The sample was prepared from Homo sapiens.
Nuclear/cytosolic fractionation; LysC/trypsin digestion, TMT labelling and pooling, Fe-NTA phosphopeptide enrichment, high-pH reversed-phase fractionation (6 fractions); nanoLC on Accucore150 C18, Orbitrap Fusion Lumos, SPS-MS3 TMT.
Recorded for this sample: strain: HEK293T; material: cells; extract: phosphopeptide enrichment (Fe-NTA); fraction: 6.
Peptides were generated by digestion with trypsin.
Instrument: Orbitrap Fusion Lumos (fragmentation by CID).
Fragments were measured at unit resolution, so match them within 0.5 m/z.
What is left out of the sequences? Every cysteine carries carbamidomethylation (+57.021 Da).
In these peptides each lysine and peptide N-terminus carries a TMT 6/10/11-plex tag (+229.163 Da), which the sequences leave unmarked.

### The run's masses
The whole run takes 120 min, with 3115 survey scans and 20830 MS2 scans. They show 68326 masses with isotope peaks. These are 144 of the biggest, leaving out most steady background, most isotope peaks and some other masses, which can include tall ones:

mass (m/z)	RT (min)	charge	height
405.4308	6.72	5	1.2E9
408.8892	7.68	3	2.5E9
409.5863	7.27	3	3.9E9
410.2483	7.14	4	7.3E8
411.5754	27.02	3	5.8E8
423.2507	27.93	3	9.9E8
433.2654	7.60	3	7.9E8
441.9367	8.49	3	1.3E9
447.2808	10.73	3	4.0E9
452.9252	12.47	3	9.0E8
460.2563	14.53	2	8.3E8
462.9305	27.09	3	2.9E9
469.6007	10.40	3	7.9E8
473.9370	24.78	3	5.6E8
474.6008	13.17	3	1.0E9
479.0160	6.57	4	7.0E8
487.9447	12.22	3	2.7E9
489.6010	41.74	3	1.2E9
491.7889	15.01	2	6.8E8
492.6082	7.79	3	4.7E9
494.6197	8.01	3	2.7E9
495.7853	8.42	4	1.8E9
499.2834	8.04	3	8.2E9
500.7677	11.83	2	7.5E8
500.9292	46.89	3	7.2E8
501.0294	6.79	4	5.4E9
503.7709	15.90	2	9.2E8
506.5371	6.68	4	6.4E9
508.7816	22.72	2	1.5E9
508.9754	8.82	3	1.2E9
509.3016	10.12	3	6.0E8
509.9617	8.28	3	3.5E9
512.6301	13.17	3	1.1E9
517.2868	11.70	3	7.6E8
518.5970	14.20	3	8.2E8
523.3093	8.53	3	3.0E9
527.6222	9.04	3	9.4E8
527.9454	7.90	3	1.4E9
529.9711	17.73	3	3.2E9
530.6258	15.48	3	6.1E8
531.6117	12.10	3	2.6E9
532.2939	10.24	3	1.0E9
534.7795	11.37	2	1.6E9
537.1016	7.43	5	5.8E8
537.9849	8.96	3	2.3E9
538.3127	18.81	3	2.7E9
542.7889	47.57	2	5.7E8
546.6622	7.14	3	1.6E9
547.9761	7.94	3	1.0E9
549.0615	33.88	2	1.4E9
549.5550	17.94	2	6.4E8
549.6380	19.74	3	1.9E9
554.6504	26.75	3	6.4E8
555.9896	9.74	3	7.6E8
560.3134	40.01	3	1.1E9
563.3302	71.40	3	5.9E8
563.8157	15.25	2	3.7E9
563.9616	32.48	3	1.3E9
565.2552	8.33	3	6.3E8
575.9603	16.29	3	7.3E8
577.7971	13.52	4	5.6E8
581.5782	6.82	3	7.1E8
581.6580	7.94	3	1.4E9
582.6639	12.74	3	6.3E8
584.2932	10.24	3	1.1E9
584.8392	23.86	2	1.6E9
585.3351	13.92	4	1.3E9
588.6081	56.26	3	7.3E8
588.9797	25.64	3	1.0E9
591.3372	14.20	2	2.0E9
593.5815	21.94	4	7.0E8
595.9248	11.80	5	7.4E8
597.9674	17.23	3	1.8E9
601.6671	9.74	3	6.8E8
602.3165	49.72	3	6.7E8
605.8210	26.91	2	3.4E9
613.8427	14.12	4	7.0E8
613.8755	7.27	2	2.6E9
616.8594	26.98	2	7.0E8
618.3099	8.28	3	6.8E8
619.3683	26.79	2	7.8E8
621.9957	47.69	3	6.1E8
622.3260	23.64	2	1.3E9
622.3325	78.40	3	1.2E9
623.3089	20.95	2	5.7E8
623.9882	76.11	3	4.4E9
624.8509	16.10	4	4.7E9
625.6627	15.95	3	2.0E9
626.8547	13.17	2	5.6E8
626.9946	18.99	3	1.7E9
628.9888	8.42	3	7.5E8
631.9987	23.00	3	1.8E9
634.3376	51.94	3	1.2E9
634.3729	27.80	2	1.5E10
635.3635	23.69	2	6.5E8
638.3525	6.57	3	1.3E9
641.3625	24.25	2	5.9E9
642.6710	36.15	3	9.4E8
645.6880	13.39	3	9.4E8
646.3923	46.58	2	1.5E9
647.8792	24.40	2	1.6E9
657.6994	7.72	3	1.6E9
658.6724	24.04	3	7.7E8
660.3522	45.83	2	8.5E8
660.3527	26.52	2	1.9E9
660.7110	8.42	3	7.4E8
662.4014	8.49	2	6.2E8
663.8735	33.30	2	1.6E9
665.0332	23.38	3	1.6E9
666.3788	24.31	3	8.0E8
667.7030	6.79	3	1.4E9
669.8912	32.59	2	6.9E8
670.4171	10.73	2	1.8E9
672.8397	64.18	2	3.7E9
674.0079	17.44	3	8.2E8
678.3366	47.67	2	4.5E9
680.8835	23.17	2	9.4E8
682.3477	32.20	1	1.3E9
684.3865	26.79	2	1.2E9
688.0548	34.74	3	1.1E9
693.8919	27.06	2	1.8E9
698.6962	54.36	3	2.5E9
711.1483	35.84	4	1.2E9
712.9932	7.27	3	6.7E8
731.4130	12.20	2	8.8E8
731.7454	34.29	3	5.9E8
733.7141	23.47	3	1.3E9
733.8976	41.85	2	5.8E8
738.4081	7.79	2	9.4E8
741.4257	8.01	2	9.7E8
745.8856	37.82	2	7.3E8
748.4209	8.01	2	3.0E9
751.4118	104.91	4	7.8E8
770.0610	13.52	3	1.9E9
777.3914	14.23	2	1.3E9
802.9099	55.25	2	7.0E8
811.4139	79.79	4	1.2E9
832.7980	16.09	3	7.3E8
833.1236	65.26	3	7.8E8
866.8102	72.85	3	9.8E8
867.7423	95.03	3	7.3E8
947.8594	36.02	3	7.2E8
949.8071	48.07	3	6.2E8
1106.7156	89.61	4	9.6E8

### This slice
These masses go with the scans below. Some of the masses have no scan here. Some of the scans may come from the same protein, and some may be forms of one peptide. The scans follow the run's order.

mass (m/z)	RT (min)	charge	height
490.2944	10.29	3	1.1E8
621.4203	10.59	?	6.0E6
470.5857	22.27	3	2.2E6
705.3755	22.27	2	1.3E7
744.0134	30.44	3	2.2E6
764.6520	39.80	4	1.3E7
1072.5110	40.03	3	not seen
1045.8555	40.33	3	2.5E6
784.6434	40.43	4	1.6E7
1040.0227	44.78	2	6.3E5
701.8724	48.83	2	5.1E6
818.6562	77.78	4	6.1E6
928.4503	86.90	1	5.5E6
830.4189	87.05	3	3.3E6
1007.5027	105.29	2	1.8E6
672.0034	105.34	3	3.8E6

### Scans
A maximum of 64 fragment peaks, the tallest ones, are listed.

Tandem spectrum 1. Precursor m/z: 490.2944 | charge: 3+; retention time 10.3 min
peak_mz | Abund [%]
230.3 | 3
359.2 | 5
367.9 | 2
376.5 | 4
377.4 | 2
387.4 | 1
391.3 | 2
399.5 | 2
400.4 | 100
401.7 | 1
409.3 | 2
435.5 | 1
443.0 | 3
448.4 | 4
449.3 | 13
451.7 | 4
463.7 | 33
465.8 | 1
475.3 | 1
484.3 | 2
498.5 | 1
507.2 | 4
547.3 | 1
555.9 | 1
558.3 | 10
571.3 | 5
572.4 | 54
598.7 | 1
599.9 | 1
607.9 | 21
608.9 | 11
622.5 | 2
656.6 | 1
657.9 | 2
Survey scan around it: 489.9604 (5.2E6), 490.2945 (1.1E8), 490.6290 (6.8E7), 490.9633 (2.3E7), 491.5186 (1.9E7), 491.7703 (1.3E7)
Peptide candidates: unidentified

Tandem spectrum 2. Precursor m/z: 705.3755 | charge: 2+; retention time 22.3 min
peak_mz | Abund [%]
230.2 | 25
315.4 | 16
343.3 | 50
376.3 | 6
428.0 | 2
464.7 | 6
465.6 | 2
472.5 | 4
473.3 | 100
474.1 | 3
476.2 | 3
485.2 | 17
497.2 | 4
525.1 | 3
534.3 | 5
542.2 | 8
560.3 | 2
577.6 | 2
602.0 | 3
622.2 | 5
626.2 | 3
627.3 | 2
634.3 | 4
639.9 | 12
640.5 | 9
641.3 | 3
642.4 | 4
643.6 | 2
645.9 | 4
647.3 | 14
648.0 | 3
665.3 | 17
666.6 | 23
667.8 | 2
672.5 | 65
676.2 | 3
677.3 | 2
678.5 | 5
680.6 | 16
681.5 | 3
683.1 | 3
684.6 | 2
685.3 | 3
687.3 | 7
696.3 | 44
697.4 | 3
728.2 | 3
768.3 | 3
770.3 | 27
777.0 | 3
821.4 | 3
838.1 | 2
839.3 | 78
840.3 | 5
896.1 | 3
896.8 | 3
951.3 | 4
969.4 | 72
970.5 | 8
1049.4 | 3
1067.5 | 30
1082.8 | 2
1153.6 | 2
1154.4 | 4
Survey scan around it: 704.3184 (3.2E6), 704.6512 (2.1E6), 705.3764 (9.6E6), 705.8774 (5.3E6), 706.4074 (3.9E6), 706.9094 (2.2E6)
Peptide candidates:
1) IPGGTDS[Phospho]PK (0.98)
Source protein: AP-4 complex accessory subunit Tepsin (TEPSIN, Q96N21)
Peak annotations:
y2 473.3
b7-H3PO4 839.3
y8-H3PO4 969.4
b1 343.3
prec-H2O 2+ 696.3
y8 1067.5
b6 770.3
y8-H3PO4 2+ 485.2
a1 315.4
y3 640.5
y3-H3PO4 542.2
y1 376.3
b7-H3PO4 isotope 840.3
y3-H2O 622.2
y8 2+ 534.3
b3 497.2
y8-H2O 1049.4
y3 isotope 641.3
y2 isotope 474.1

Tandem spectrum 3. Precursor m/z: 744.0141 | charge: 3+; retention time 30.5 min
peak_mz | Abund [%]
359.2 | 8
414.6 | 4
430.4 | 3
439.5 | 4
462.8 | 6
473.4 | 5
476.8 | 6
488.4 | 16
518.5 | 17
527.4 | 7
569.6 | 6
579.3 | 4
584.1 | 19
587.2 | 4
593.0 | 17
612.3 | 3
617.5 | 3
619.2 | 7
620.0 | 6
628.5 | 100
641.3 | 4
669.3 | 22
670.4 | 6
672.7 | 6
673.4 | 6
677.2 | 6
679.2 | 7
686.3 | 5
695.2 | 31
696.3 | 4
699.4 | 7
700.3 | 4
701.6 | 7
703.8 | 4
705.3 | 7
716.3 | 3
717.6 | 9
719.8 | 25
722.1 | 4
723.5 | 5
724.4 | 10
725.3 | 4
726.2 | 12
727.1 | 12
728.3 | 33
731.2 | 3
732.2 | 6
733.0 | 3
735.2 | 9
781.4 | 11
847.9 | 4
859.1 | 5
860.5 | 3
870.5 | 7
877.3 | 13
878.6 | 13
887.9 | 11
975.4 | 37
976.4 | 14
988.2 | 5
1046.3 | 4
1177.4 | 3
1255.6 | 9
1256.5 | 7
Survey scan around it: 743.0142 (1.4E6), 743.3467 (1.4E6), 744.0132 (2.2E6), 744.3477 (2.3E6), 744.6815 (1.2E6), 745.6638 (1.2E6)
Peptide candidates:
1) GTGSHPWTMAPPPGST[Phospho]PSR (0.70)
2) GTGSHPWTMAPPPGS[Phospho]TPSR (0.20)
Positional isomers that this scan does not fully resolve.
Source protein: RNA-binding protein Musashi homolog 1 (MSI1, O43347)
Peak annotations, assuming the first:
b10 2+ 628.5
y9 975.4
b5 669.3
b9 2+ 593.0
y9 2+ 488.4
y9 isotope 976.4
y9-H3PO4 877.3
y8 878.6
y7 or y14 2+ 781.4
b16-H3PO4 2+ 887.9
b10 1255.6
y3 359.2
b10 isotope 1256.5
b5 isotope 670.4
y11 1177.4

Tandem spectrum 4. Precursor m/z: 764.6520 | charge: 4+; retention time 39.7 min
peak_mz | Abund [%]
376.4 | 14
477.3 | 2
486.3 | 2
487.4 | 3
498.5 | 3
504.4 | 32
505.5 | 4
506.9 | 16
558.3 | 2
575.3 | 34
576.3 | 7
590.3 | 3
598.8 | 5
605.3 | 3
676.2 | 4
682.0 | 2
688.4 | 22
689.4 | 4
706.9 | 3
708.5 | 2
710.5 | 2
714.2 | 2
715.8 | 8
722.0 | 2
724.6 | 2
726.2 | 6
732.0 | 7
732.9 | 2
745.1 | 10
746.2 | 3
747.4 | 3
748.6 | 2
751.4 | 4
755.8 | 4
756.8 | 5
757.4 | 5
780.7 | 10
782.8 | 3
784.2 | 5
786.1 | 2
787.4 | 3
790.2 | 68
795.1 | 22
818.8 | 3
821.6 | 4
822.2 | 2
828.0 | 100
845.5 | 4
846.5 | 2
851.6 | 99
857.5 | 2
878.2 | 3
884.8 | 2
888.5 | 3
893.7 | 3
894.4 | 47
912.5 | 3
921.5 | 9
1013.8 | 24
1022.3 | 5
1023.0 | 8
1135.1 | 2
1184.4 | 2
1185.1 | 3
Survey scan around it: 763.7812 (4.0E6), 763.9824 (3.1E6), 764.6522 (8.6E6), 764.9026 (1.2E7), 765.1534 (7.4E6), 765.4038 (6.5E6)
Peptide candidates:
1) TDSQSVRHS[Phospho]PIAPSSPSPQVLAQK (0.80)
Source protein: Inner centromere protein (INCENP, Q9NQS7), if the peptide is right
Peak annotations:
b21 3+ 828.0
b22 3+ 851.6
b20 3+ 790.2
b23 3+ 894.4
y3 575.3
y2 504.4
b17-H2O 2+ 1013.8
y4 688.4
b12 2+ 795.1
y7 2+ 506.9
y1 376.4
b15-H2O 2+ 921.5
y3 isotope 576.3
y2 isotope 505.5
y4 isotope 689.4
y5 787.4
b9-H3PO4 2+ 605.3
b11-H3PO4 2+ 710.5

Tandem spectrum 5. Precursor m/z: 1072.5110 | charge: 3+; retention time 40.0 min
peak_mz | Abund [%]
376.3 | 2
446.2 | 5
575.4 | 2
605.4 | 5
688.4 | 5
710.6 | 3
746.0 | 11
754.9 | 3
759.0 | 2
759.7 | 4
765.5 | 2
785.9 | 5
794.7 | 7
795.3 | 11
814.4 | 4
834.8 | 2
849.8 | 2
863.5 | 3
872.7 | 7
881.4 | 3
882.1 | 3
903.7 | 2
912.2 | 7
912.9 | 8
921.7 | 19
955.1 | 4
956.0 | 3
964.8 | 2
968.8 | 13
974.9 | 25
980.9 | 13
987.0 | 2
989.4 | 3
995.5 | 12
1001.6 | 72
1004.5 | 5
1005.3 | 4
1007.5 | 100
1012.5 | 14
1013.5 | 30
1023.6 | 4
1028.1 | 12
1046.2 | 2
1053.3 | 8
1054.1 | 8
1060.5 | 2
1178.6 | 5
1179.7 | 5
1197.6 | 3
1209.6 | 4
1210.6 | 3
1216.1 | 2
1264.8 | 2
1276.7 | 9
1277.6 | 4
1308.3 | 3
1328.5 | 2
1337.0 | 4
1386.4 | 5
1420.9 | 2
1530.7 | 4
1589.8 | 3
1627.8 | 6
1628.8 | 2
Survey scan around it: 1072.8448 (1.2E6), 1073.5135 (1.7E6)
Peptide candidates:
1) TDSQSVRHS[Phospho]PIAPSS[Phospho]PS[Phospho]PQVLAQK (0.75)
2) TDSQS[Phospho]VRHSPIAPSS[Phospho]PS[Phospho]PQVLAQK (0.10)
3) TDS[Phospho]QSVRHSPIAPSS[Phospho]PS[Phospho]PQVLAQK (0.05)
Positional isomers that this scan does not fully resolve.
Source protein: Inner centromere protein (INCENP, Q9NQS7)
Peak annotations, assuming the first:
b15-H3PO4 2+ 921.7
y7 1012.5
y7-NH3 995.5
b12 2+ 795.3
b12-H3PO4 2+ 746.0
y9 1276.7
b17-H3PO4 2+ 1053.3
b13-H3PO4 2+ 794.7
y12 1627.8
b2 446.2
y9-H3PO4 1178.6
b9-H3PO4 2+ 605.4
y4 688.4
b9-H3PO4 1209.6
y22-H3PO4 2+ 1337.0
y9 isotope 1277.6
y12 2+ 814.4
y15 2+ 955.1
y11 1530.7
b11-H3PO4 2+ 710.6
b9-H3PO4 isotope 1210.6
b20 2+ 1264.8
y12-H3PO4 2+ 765.5
y12 isotope 1628.8
y3 575.4
b23 2+ 1420.9
y1 376.3

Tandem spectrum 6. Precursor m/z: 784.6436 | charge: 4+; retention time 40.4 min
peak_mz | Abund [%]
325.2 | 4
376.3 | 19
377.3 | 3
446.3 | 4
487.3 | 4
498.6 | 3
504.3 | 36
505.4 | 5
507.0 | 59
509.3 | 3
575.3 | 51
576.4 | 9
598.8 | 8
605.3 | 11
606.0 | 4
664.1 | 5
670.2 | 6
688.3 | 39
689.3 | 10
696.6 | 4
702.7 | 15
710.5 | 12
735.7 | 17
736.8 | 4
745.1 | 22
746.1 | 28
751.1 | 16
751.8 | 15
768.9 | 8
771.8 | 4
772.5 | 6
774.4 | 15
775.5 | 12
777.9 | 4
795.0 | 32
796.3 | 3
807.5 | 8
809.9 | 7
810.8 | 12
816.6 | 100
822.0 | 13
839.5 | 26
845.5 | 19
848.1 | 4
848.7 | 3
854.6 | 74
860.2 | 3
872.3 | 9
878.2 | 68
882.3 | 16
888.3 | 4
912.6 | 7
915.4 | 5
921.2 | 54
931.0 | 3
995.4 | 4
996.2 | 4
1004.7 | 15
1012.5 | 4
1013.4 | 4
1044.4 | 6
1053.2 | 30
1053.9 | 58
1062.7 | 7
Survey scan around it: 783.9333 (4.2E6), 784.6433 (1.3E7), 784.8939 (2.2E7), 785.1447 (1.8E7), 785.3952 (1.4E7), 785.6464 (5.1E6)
Peptide candidates:
1) TDSQSVRHS[Phospho]PIAPSS[Phospho]PSPQVLAQK (0.45)
2) TDS[Phospho]QSVRHSPIAPSS[Phospho]PSPQVLAQK (0.20)
3) TDSQSVRHS[Phospho]PIAPS[Phospho]SPSPQVLAQK (0.10)
4) TDSQS[Phospho]VRHSPIAPSS[Phospho]PSPQVLAQK (0.10)
Positional isomers that this scan does not fully resolve.
Source protein: Inner centromere protein (INCENP, Q9NQS7), if the peptide is right
Peak annotations, assuming the first:
b21 3+ 854.6
b22 3+ or b14-H2O 2+ 878.2
y7 2+ 507.0
b15-H3PO4 2+ or b23 3+ 921.2
y3 575.3
y4 688.3
y2 504.3
b12 2+ 795.0
b12-H3PO4 2+ 746.1
y1 376.3
b10 2+ or b17-H2O 3+ 702.7
y12 2+ 774.4
b21-H3PO4 3+ 822.0
b11-H3PO4 2+ 710.5
b9-H3PO4 2+ 605.3
y4 isotope 689.3
y3 isotope 576.4
y9 2+ 598.8
y13 2+ 809.9
b17-H3PO4 2+ 1013.4
y7 1012.5
y2-NH3 487.3
b2 446.3
y1 isotope 377.3

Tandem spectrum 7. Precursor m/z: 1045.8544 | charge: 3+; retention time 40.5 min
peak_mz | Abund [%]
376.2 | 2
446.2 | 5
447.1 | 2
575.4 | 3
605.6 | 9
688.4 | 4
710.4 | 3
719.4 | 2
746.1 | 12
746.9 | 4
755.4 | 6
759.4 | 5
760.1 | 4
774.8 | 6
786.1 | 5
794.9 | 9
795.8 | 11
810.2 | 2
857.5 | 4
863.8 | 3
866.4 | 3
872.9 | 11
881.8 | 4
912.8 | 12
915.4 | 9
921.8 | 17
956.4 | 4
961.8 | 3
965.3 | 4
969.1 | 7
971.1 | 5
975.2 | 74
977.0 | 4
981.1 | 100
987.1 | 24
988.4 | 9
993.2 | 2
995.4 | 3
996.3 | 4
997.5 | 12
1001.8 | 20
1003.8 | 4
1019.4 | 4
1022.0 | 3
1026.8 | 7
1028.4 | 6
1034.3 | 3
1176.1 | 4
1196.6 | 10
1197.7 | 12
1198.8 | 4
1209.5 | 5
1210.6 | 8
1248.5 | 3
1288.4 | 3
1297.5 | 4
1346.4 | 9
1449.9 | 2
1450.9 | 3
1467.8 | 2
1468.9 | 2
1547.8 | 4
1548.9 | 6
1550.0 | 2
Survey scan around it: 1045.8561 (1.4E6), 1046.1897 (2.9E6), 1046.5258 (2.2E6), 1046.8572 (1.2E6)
Peptide candidates:
1) TDSQSVRHS[Phospho]PIAPSS[Phospho]PSPQVLAQK (0.65)
2) TDS[Phospho]QSVRHSPIAPSS[Phospho]PSPQVLAQK (0.10)
3) TDSQS[Phospho]VRHSPIAPSS[Phospho]PSPQVLAQK (0.10)
4) TDSQSVRHS[Phospho]PIAPS[Phospho]SPSPQVLAQK (0.05)
Positional isomers that this scan does not fully resolve.
Source protein: Inner centromere protein (INCENP, Q9NQS7)
Peak annotations, assuming the first:
b15-H3PO4 2+ 921.8
b12-H3PO4 2+ 746.1
y9 1196.6
y6 or y15 2+ 915.4
b9-H3PO4 2+ 605.6
b12 2+ 794.9
b2 446.2
b9-H3PO4 1209.5
b11 2+ 759.4
y4 688.4
y12 1547.8
b11-H3PO4 2+ 710.4
y3 575.4
y11 1450.9
y13 2+ 810.2
y1 376.2
y12-H3PO4 1449.9

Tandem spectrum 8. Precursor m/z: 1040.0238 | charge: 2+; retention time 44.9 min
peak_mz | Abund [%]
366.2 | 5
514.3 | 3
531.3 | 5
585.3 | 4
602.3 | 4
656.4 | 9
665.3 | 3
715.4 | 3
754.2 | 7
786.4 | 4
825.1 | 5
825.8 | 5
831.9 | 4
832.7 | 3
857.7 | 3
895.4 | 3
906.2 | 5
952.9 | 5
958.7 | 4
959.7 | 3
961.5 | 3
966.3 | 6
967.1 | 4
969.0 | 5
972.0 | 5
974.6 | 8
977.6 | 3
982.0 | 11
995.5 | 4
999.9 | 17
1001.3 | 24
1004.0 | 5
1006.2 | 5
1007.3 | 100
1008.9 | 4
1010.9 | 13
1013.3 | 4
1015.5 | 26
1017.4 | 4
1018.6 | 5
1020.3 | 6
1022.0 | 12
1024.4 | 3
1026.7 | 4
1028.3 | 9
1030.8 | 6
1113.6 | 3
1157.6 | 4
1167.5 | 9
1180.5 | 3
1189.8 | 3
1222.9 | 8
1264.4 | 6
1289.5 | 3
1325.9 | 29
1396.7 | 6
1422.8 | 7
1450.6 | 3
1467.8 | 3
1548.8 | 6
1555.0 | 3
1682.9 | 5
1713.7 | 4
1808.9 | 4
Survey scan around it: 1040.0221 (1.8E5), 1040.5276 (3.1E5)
Peptide candidates:
1) S[Phospho]GASAAPAASAAAALAPSATR (0.90)
2) SGAS[Phospho]AAPAASAAAALAPSATR (0.10)
Positional isomers that this scan does not fully resolve.
Source protein: Centromere protein V (CENPV, Q7Z7K6)
Peak annotations, assuming the first:
y15 1325.9
y11 999.9
b6-H3PO4 656.4
b12 1222.9
y16 1396.7
b16 1548.8
y5 531.3
y20 1682.9
y13 1157.6
y6 602.3
y8 786.4
y18 1555.0
b9-H3PO4 895.4
y7 715.4
y17 1467.8
y9 857.7
b5-H2O 665.3

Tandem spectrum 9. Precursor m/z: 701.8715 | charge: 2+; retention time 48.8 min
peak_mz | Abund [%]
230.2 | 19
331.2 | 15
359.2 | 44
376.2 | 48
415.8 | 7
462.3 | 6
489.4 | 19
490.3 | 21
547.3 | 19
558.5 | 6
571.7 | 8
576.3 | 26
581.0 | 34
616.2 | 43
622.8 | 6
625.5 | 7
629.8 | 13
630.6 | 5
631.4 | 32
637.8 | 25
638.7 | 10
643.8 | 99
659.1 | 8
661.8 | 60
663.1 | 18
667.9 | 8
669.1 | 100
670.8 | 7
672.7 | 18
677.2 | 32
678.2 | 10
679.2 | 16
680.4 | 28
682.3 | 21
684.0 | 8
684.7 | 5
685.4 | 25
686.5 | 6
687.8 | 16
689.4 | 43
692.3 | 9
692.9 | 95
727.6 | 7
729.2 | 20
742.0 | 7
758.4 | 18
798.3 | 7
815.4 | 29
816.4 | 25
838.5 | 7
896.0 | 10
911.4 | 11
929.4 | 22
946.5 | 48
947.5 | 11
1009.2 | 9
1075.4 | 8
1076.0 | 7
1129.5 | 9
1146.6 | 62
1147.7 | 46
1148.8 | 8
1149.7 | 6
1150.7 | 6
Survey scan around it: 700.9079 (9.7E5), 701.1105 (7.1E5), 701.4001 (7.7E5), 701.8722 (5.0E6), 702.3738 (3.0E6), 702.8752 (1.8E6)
Peptide candidates:
1) EMGS[Phospho]LSIK (0.98)
Source protein: Serine/threonine-protein kinase 10 (STK10, O94804)
Peak annotations:
prec-H2O 2+ 692.9
y7-H3PO4 946.5
y1 376.2
b1 359.2
b4-H3PO4 616.2
y4 689.4
y6-H3PO4 815.4
y3 576.3
b7-H3PO4 929.4
b2 490.3
b3 547.3
y2 489.4
y5-H3PO4 758.4
a1 331.2
y7-H3PO4 isotope 947.5
y5-H2O 838.5
a2 462.3
y3-H2O 558.5

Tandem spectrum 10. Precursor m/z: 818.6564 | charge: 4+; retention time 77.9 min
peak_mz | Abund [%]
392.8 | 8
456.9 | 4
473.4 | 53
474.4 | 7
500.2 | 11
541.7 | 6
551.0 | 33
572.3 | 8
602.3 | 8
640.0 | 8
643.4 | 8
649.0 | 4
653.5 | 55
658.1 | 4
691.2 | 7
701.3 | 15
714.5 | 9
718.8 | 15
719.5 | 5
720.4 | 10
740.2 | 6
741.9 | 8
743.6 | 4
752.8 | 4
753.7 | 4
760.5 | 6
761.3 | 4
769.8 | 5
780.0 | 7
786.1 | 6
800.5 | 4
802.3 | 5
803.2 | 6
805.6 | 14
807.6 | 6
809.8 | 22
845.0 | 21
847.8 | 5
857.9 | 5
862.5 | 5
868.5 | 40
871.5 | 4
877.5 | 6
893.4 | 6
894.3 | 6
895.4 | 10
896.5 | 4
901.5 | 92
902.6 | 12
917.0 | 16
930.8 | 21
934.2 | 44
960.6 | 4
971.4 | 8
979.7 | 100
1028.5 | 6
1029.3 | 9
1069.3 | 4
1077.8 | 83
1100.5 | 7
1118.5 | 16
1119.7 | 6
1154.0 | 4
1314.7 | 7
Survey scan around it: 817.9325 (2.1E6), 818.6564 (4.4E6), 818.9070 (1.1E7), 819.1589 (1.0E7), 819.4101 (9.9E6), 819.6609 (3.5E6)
Peptide candidates: unassigned

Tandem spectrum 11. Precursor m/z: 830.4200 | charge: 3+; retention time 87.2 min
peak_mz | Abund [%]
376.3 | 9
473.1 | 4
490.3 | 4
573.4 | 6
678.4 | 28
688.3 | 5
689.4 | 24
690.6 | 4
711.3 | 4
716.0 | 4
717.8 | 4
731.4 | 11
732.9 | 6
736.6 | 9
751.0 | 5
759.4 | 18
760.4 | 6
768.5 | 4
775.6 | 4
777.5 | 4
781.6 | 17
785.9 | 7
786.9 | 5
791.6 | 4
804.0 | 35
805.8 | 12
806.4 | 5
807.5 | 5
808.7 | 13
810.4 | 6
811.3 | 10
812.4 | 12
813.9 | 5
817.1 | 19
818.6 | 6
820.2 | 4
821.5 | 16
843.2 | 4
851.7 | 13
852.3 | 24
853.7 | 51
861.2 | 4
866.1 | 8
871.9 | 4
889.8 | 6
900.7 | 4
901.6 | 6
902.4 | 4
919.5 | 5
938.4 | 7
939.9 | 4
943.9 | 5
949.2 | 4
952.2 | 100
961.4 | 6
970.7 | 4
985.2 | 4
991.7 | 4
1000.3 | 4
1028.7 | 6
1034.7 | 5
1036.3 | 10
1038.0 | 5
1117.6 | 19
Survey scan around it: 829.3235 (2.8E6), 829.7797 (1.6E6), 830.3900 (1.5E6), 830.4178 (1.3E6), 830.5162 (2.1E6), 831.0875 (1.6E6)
Peptide candidates:
1) SSLGDMFS[Phospho]PIRDDAVVNK (0.98)
Source protein: Protein NEDD1 (NEDD1, Q8NHV4)
Peak annotations:
y10 2+ 678.4
b14-H3PO4 2+ or y13-H3PO4 2+ 852.3
b5 689.4
b13-H3PO4 2+ 817.1
y5 759.4
b12 2+ 808.7
b8-H3PO4 1036.3
y1 376.3
b13 2+ 866.1
y5 isotope 760.4
y4 688.3
b11 2+ 751.0
y2 490.3

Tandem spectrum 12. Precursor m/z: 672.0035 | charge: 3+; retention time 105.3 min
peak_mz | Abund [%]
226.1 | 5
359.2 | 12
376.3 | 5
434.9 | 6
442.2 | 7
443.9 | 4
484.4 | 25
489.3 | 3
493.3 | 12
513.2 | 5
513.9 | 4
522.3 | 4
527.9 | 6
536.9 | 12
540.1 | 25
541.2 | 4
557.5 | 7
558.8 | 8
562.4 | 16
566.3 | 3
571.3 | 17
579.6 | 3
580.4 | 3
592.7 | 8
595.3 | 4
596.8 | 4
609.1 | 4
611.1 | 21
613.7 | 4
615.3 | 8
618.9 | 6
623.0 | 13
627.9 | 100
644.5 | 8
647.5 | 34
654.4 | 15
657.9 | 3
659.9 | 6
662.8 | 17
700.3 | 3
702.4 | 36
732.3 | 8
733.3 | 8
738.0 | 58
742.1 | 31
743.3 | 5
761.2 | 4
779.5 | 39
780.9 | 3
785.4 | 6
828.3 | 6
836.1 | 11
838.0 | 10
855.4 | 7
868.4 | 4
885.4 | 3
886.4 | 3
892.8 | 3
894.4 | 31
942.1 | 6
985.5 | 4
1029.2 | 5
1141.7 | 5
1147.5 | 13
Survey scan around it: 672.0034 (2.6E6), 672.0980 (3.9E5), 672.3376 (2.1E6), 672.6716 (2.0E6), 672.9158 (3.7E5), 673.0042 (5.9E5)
Peptide candidates:
1) ILESITVSSLMAT[Phospho]PQD (0.99)
Source protein: Inner centromere protein (INCENP, Q9NQS7)
Peak annotations:
b10-H2O 2+ 627.9
b12 2+ 738.0
b13-H3PO4 2+ 779.5
b11 2+ 702.4
y6 742.1
y4 540.1
y5 611.1
b9-H2O 2+ 571.3
b4-H2O 654.4
y3 359.2
b8 2+ 536.9
b7 2+ 493.3
y4-H3PO4 442.2
y7 855.4
b5 785.4
y5-H3PO4 513.2
y6 isotope 743.3
y4 isotope 541.2
b7 985.5
b9 2+ 580.4

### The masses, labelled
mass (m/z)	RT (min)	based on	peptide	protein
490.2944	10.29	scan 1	unlabelled	-
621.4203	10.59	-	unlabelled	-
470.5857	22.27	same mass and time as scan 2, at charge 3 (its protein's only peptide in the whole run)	IPGGTDS[Phospho]PK	TEPSIN (rests on one peptide)
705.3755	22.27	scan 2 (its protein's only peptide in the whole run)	IPGGTDS[Phospho]PK	TEPSIN (rests on one peptide)
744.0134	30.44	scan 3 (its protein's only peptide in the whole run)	GTGSHPWTMAPPPGST[Phospho]PSR (site uncertain)	MSI1 (rests on one peptide)
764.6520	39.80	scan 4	TDSQSVRHS[Phospho]PIAPSSPSPQVLAQK (uncertain)	INCENP, if the peptide is right
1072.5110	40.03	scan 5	TDSQSVRHS[Phospho]PIAPSS[Phospho]PS[Phospho]PQVLAQK (site uncertain)	INCENP
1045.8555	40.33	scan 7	TDSQSVRHS[Phospho]PIAPSS[Phospho]PSPQVLAQK (site uncertain)	INCENP
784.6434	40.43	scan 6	TDSQSVRHS[Phospho]PIAPSS[Phospho]PSPQVLAQK (only a guess)	INCENP, if the peptide is right
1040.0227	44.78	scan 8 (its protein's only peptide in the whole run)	S[Phospho]GASAAPAASAAAALAPSATR (site uncertain)	CENPV (rests on one peptide)
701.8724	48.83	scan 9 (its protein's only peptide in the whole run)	EMGS[Phospho]LSIK	STK10 (rests on one peptide)
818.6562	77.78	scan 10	unlabelled	-
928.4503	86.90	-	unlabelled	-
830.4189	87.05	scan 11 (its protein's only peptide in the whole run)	SSLGDMFS[Phospho]PIRDDAVVNK	NEDD1 (rests on one peptide)
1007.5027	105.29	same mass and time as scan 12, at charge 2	ILESITVSSLMAT[Phospho]PQD	INCENP
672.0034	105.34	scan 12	ILESITVSSLMAT[Phospho]PQD	INCENP

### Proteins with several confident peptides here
- Scans 5, 7 and 12: 2 peptides of Inner centromere protein (INCENP, Q9NQS7). These scans cover residues 227-242 and 298-321 of its 918 residues. Scans 4 and 6 may belong here too.